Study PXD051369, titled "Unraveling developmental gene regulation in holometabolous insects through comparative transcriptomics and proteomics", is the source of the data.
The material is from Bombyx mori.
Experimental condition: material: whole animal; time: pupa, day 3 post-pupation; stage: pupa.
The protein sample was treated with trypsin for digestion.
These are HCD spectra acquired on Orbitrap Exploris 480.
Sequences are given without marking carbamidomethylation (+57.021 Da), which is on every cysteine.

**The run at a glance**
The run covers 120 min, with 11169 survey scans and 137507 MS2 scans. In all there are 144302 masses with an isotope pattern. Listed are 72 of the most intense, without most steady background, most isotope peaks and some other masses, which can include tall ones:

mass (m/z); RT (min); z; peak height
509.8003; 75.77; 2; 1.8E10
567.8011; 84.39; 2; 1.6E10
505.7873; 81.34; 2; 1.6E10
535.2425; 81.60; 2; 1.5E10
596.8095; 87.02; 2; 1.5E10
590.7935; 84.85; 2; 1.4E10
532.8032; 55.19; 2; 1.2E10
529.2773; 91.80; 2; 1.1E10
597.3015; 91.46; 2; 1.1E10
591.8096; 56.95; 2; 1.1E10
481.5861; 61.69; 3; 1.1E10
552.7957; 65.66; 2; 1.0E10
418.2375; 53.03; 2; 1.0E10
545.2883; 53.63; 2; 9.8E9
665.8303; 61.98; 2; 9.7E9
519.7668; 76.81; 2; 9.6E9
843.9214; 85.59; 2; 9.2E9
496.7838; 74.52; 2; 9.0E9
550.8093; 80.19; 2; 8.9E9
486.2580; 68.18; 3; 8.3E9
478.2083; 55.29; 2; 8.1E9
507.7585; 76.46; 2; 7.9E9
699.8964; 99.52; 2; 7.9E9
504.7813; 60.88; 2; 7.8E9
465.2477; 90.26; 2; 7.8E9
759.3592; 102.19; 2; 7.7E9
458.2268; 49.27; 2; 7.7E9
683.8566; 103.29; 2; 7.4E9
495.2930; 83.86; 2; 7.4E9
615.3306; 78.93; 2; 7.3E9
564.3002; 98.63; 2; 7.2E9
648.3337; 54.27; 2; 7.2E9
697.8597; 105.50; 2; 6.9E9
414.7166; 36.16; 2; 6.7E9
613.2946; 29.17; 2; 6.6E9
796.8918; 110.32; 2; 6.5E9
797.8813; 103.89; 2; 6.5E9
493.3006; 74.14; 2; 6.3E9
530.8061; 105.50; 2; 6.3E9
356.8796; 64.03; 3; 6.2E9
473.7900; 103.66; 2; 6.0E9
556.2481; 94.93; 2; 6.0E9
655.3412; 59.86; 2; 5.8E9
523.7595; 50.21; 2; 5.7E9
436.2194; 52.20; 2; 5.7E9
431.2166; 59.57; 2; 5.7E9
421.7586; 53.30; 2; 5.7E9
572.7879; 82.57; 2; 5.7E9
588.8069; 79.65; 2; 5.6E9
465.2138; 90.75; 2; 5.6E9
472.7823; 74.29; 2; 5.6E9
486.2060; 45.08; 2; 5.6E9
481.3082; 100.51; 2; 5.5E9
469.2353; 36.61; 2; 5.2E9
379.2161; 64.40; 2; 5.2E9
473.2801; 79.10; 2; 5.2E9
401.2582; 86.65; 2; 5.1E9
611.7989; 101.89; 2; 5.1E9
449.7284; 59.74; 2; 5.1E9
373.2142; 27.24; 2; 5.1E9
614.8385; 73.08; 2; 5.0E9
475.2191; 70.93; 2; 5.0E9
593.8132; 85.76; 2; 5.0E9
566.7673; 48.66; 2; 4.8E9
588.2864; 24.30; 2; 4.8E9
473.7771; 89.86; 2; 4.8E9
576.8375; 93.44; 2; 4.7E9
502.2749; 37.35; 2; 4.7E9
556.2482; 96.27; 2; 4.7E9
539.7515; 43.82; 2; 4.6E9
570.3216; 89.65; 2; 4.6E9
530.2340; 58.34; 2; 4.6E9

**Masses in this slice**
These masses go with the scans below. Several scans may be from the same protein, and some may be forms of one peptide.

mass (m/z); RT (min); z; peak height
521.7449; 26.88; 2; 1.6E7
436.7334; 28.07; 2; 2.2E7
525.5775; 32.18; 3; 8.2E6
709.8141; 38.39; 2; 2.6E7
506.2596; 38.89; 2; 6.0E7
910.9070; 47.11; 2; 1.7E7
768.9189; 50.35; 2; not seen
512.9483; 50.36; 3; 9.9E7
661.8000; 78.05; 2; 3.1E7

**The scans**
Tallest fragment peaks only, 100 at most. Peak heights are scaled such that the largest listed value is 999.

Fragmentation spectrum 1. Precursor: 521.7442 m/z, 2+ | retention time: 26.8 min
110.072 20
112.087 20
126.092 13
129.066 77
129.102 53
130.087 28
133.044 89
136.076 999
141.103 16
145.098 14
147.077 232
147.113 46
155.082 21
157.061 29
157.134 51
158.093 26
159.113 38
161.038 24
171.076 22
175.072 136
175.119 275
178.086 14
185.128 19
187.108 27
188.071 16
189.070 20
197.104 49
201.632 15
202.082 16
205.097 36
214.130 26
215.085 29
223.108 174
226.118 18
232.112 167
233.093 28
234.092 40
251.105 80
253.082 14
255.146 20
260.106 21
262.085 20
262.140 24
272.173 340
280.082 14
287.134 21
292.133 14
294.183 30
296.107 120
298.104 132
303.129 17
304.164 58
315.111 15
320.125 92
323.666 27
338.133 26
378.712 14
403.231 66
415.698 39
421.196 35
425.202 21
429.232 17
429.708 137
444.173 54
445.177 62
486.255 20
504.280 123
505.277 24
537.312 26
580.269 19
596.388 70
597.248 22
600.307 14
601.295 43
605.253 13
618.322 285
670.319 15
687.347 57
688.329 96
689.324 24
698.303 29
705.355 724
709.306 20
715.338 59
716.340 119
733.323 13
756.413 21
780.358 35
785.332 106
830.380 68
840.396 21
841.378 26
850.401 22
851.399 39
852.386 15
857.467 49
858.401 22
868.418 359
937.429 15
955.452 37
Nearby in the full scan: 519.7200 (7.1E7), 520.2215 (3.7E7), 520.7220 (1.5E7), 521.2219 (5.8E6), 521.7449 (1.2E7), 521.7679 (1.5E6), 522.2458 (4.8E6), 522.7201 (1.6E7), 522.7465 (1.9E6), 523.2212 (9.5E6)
Candidate peptides:
- SSYSNTVER - almost certain, 99%
What each peak is:
y1	175.119
y2	304.164
y3	403.231
y4	504.280
y5	618.322
y6	705.355
y7	868.418
y8	955.452
b2	175.072
b3	338.133
y1-NH3	158.093
y2-NH3	287.134
y5-H2O	600.307
y5-NH3	601.295
y6-H2O	687.347
y6-NH3	688.329
y7-H2O	850.401
y7-NH3	851.399
b2-H2O	157.061
b3-H2O	320.125
a2	147.077
internal SN	202.082
internal SY-CO	223.108
internal SY-H2O	233.093
internal SY	251.105
internal SNT	303.129
immonium R-NH3	112.087
immonium Y	136.076

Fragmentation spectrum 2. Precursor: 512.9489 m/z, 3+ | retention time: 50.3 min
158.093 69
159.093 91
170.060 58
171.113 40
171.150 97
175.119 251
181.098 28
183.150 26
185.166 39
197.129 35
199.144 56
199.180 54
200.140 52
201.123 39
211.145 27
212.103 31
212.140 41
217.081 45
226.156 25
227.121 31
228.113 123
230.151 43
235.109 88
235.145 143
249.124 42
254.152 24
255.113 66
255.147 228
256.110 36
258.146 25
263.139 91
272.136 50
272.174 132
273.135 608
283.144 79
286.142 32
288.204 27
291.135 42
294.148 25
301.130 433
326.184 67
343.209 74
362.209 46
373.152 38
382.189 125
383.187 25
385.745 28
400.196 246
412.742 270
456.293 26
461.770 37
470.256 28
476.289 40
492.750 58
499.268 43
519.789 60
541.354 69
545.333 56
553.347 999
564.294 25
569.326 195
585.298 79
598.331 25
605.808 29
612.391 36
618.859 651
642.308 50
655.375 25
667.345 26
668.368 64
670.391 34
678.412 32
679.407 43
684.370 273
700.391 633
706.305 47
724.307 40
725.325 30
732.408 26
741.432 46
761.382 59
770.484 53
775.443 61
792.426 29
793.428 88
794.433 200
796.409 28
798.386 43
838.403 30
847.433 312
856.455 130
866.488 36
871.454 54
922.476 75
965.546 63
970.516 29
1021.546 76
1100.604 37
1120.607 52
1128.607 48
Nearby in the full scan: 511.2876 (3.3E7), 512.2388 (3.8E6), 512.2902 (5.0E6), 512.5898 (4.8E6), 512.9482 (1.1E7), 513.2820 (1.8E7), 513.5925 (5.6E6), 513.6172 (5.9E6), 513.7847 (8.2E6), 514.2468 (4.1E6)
Candidate peptides:
- HYVVVDRDPIAPR - almost certain, 99%
What each peak is:
y1	175.119
y2	272.174
y3	343.209
y4	456.293
y5	553.347
y6	668.368
y7++	412.742
y8++	470.256
y9++	519.789
y10++	569.326
y11++	618.859
y12++	700.391
b2	301.130
b3	400.196
b4	499.268
b5	598.331
b8++	492.750
y1-NH3	158.093
y2-NH3	255.147
y3-NH3	326.184
y8-NH3	922.476
y9-NH3	1021.546
y10-NH3	1120.607
b3-H2O	382.189
a2	273.135
internal VV-CO	171.150
internal PI-CO	183.150
internal VV	199.144
internal PI	211.145
internal YV-CO	235.145
internal YV	263.139
internal DR	272.136
internal YVV	362.209

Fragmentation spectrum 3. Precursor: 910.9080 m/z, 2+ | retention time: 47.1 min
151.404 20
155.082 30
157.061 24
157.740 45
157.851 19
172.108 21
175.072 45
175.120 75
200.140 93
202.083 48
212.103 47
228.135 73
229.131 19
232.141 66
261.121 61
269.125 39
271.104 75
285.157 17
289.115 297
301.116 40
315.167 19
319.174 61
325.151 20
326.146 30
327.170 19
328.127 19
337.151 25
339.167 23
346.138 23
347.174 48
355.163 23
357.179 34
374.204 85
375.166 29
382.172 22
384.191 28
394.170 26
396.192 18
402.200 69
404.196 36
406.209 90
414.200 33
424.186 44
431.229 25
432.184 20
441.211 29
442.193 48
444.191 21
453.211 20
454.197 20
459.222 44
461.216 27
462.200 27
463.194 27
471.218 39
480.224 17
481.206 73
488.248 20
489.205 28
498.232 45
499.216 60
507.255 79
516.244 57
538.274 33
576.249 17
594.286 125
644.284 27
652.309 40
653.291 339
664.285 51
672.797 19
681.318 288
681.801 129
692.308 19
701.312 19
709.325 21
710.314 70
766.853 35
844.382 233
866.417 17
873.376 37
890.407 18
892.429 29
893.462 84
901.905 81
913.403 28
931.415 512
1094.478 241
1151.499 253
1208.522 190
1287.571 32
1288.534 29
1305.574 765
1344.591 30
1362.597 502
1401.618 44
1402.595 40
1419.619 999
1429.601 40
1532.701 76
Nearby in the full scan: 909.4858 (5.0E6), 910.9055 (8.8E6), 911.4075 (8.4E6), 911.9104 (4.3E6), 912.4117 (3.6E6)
Candidate peptides:
- SSNLGGPGGYSYSSTSSGR - almost certain, 99%
What each peak is:
y1	175.120
y2	232.141
y3	319.174
y4	406.209
y5	507.255
y6	594.286
y7	681.318
y8	844.382
y9	931.415
y10	1094.478
y11	1151.499
y11++	576.249
y12	1208.522
y13	1305.574
y13++	653.291
y14	1362.597
y14++	681.801
y15	1419.619
y15++	710.314
y16	1532.701
y16++	766.853
b2	175.072
b3	289.115
b4	402.200
b5	459.222
b6	516.244
b10	890.407
y7-NH3	664.285
y9-H2O	913.403
y13-H2O	1287.571
y13-H2O++	644.284
y14-H2O	1344.591
y14-H2O++	672.797
y15-H2O	1401.618
y15-NH3	1402.595
y15-H2O++	701.312
b2-H2O	157.061
b3-H2O	271.104
b4-H2O	384.191
b5-H2O	441.211
b5-NH3	442.193
b6-H2O	498.232
b6-NH3	499.216
b8-H2O	652.309
b9-H2O	709.325
b10-NH3	873.376
a3	261.121
a4	374.204
a5	431.229
a6	488.248
prec-H2O++	901.905
internal GP	155.082
internal NL-CO	200.140
internal SN	202.083
internal GGP	212.103
internal NL	228.135
internal GGPG	269.125
internal NLG	285.157
internal SNL	315.167
internal PGGY	375.166
internal PGGYS	462.200

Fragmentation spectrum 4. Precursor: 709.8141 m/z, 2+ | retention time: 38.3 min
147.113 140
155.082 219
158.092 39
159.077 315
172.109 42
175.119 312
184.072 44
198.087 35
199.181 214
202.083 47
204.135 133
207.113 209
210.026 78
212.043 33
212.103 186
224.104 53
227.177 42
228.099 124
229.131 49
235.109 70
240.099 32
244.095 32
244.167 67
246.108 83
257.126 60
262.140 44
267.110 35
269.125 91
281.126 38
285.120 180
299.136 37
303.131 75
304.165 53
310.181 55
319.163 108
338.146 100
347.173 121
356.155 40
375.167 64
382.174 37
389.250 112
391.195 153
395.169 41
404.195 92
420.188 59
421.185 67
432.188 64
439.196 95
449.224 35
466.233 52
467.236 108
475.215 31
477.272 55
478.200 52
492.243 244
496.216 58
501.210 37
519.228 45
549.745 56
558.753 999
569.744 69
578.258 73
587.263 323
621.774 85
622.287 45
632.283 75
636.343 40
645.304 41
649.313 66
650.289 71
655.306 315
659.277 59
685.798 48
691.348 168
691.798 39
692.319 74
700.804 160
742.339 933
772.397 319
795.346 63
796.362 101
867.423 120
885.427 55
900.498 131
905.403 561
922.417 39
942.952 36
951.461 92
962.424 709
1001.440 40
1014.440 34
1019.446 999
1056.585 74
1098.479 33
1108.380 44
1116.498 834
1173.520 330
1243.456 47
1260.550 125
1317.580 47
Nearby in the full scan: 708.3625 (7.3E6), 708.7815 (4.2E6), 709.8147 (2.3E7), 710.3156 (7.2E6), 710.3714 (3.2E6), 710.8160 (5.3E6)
Candidate peptides:
- TGSGPGGYSYTSER - almost certain, 99%
What each peak is:
y1	175.119
y2	304.165
y3	391.195
y4	492.243
y5	655.306
y6	742.339
y7	905.403
y8	962.424
y9	1019.446
y10	1116.498
y10++	558.753
y11	1173.520
y11++	587.263
y12	1260.550
y13	1317.580
b2	159.077
b3	246.108
b4	303.131
y1-NH3	158.092
y4-NH3	475.215
y9-H2O	1001.440
y10-H2O	1098.479
y10-H2O++	549.745
y11-H2O++	578.258
y12-H2O++	621.774
y13-H2O++	650.289
b3-H2O	228.099
b4-H2O	285.120
b5-H2O	382.174
b6-H2O	439.196
b7-H2O	496.216
prec-H2O++	700.804
internal GP	155.082
internal GSG-H2O	184.072
internal GSG	202.083
internal GPG	212.103
internal GPGG	269.125
internal GSGP	299.136
internal PGGY	375.167

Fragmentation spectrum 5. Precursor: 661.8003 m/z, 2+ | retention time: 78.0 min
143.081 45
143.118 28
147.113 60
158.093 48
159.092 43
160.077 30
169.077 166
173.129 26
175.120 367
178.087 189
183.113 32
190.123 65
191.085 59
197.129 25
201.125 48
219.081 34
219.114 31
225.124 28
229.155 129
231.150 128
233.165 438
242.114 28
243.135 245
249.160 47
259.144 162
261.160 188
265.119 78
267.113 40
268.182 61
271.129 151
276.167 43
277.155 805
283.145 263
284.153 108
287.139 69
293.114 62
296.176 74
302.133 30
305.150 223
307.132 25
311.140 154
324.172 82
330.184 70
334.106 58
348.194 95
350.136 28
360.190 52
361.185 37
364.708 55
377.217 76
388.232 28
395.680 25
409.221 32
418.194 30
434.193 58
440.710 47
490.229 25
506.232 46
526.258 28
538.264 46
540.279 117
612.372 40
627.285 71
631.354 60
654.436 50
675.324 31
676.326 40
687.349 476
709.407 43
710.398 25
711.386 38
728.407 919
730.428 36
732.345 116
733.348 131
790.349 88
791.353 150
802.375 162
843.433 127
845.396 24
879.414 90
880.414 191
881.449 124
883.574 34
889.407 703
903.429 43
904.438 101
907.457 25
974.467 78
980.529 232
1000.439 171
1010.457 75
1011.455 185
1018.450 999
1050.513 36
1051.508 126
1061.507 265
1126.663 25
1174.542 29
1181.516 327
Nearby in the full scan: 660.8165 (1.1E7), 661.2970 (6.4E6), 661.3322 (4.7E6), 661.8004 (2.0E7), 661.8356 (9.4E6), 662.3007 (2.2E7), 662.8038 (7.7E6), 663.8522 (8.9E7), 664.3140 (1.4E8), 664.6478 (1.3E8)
Candidate peptides:
- (ac)-VYESDFYTTR - almost certain, 99%
What each peak is:
y1	175.120
y2	276.167
y3	377.217
y4	540.279
y5	687.349
y6	802.375
y7	889.407
y8	1018.450
y9	1181.516
b2	305.150
b3	434.193
y1-NH3	158.093
y2-NH3	259.144
y3-NH3	360.190
y8-H2O	1000.439
b2-H2O	287.139
a2	277.155
internal SDF	350.136

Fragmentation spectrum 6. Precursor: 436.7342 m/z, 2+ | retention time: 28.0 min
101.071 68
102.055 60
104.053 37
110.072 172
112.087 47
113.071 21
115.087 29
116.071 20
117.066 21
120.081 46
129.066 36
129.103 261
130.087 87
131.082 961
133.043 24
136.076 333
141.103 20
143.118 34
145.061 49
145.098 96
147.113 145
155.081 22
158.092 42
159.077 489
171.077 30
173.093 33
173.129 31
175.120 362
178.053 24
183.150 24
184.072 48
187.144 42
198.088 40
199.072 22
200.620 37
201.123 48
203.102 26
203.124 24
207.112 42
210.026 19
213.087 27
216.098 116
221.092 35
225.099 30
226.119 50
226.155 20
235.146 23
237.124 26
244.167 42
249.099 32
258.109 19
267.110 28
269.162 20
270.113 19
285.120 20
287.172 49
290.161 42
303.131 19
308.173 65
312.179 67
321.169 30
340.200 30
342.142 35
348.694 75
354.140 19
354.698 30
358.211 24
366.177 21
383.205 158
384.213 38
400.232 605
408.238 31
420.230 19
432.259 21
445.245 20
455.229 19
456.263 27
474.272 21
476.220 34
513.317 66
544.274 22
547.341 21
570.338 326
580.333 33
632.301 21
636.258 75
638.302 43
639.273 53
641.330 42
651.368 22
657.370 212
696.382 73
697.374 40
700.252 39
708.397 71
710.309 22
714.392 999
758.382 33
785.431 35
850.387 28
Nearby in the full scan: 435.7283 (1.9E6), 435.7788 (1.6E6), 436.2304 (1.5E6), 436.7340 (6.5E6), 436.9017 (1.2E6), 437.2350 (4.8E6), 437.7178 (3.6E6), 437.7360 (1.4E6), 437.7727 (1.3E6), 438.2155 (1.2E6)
Candidate peptides:
- SAGSGLPQR - almost certain, 99%
What each peak is:
y1	175.120
y3	400.232
y4	513.317
y5	570.338
y6	657.370
y7	714.392
y8	785.431
b2	159.077
b3	216.098
b4	303.131
y1-NH3	158.092
y3-NH3	383.205
y7-H2O	696.382
y7-H2O++	348.694
y8-H2O++	384.213
b3-H2O	198.088
b4-H2O	285.120
b5-H2O	342.142
b6-H2O	455.229
a2	131.082
internal GS-CO	117.066
internal AG	129.066
internal GS	145.061
internal PQ	226.119
immonium Q	101.071
immonium R-NH3	112.087

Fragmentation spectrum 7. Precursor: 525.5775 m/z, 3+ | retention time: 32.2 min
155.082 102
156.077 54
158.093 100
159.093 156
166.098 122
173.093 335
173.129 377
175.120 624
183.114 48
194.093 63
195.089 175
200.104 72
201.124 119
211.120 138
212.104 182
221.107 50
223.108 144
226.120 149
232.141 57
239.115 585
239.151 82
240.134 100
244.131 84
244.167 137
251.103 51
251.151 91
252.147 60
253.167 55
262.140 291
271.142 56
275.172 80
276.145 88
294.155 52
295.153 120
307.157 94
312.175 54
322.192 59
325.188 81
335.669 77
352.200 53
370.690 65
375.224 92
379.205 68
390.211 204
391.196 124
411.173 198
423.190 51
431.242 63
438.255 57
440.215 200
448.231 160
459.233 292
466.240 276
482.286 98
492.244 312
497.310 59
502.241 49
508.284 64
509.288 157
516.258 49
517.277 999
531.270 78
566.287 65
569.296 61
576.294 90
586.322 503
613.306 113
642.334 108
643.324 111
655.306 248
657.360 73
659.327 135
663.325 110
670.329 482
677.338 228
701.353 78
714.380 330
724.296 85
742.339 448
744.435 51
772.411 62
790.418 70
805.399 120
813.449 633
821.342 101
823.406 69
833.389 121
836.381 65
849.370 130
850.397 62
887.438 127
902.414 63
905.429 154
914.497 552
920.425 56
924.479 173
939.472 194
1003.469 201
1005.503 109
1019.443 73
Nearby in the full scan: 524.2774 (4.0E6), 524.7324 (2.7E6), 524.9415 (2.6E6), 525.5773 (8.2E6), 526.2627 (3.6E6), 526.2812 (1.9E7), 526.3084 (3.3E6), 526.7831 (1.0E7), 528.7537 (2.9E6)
Relative to scan 4, the neutral mass is about 156.10 Da heavier. Recurring here: that scan's y1, y3, y4, y5, y6 and y9. Moved by the same mass: that scan's b4 to 459.233 (b5 here).
Candidate peptides:
- RTGSGPGGYSYTSER - almost certain, 99%
What each peak is:
y1	175.120
y3	391.196
y4	492.244
y5	655.306
y6	742.339
y9	1019.443
b3++	158.093
b5	459.233
b7	613.306
b7++	307.157
b8	670.329
b8++	335.669
b9	833.389
b10	920.425
b10-H2O	902.414
a8	642.334
a9	805.399
internal GPG	212.104

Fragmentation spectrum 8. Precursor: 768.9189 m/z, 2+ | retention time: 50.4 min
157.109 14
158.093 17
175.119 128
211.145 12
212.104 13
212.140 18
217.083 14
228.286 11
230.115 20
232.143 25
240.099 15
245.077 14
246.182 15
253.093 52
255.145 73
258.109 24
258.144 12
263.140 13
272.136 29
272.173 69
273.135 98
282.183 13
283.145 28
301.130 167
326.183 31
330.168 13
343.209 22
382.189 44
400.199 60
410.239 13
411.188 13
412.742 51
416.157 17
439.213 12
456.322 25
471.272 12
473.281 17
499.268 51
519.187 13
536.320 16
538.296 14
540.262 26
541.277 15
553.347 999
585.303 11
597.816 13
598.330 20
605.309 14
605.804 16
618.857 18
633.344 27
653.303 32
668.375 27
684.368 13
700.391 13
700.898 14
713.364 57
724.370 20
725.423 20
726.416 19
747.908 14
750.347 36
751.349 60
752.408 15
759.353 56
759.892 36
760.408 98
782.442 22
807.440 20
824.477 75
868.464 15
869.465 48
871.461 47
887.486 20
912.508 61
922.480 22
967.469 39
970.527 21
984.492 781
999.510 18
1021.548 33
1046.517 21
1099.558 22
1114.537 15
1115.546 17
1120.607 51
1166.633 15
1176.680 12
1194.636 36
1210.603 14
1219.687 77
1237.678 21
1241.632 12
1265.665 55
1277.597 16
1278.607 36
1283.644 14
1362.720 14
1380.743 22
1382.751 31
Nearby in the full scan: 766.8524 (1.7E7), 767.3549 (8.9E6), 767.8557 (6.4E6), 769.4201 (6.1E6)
The same neutral mass as scan 2, at another charge and at about the same time. Shared peaks include that scan's y1, y2, y3, y5, y6, y7++, y11++ and y12++.
Candidate peptides:
- HYVVVDRDPIAPR - almost certain, 99%
What each peak is:
y1	175.119
y2	272.173
y3	343.209
y5	553.347
y6	668.375
y7	824.477
y7++	412.742
y11++	618.857
y12++	700.391
b2	301.130
b3	400.199
b4	499.268
b6	713.364
b7	869.465
b8	984.492
b9++	541.277
b10	1194.636
b10++	597.816
b11	1265.665
b12	1362.720
y1-H2O	157.109
y1-NH3	158.093
y2-NH3	255.145
y3-NH3	326.183
y5-NH3	536.320
y8-NH3	922.480
y9-NH3	1021.548
y10-NH3	1120.607
y11-NH3	1219.687
y12-NH3	1382.751
b3-H2O	382.189
b8-NH3	967.469
a2	273.135
a4	471.272
a10	1166.633
a11	1237.678
prec-NH3++	760.408
internal PI	211.145
internal YV	263.140
internal DR	272.136
internal PIA	282.183
y12++ isotope	700.898

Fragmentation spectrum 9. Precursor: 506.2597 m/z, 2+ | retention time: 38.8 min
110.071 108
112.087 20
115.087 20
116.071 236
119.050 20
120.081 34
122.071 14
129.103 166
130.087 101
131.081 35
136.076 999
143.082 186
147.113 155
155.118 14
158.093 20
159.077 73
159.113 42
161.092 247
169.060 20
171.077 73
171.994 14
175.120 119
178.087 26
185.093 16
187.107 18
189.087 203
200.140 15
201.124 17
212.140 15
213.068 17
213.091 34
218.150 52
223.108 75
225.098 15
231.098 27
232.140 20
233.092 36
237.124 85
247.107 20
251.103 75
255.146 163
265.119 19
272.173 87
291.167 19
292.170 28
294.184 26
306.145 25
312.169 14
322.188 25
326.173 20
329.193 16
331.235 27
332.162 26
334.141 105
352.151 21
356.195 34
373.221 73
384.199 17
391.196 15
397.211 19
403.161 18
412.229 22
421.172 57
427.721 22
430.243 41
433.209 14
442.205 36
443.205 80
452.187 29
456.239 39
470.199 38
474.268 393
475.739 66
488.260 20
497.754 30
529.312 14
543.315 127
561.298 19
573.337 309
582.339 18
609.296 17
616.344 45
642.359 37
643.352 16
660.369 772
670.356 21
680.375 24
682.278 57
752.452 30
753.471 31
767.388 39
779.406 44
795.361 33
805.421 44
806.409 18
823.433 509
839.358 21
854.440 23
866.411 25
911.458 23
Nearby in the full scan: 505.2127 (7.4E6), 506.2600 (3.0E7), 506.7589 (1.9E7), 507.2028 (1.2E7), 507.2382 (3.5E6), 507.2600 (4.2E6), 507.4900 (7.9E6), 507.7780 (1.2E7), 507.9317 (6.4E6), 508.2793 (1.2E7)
Candidate peptides:
- STYSVTTPR - almost certain, 99%
What each peak is:
y1	175.120
y2	272.173
y3	373.221
y4	474.268
y5	573.337
y6	660.369
y7	823.433
b2	189.087
b3	352.151
y1-NH3	158.093
y2-NH3	255.146
y3-NH3	356.195
y6-H2O	642.359
y7-H2O	805.421
y7-NH3	806.409
b2-H2O	171.077
b3-H2O	334.141
b4-H2O	421.172
a2	161.092
internal SV-CO	159.113
internal SV	187.107
internal VT	201.124
internal YS-CO	223.108
internal YS-H2O	233.092
internal TY-CO	237.124
internal TY-H2O	247.107
internal YS	251.103
internal TY	265.119
immonium R-NH3	112.087
immonium Y	136.076

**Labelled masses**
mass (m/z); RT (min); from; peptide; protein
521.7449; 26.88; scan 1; SSYSNTVER; Uncharacterized protein (B7U2V3)
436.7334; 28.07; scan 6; SAGSGLPQR; Uncharacterized protein (B7U2V3)
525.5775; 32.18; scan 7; RTGSGPGGYSYTSER; Uncharacterized protein (B7U2V3)
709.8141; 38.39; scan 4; TGSGPGGYSYTSER; Uncharacterized protein (B7U2V3)
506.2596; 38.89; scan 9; STYSVTTPR; Uncharacterized protein (B7U2V3)
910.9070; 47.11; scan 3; SSNLGGPGGYSYSSTSSGR; Uncharacterized protein (B7U2V3)
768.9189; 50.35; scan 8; HYVVVDRDPIAPR; Uncharacterized protein (B7U2V3)
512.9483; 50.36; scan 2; HYVVVDRDPIAPR; Uncharacterized protein (B7U2V3)
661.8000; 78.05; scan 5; (ac)-VYESDFYTTR; Uncharacterized protein (B7U2V3)

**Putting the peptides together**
- Scans 1, 2, 3, 4, 5, 6, 7, 8 and 9: 8 peptides of Uncharacterized protein (100216499, B7U2V3). These scans cover residues 2-11, 16-37 and 54-105 of its 119 residues.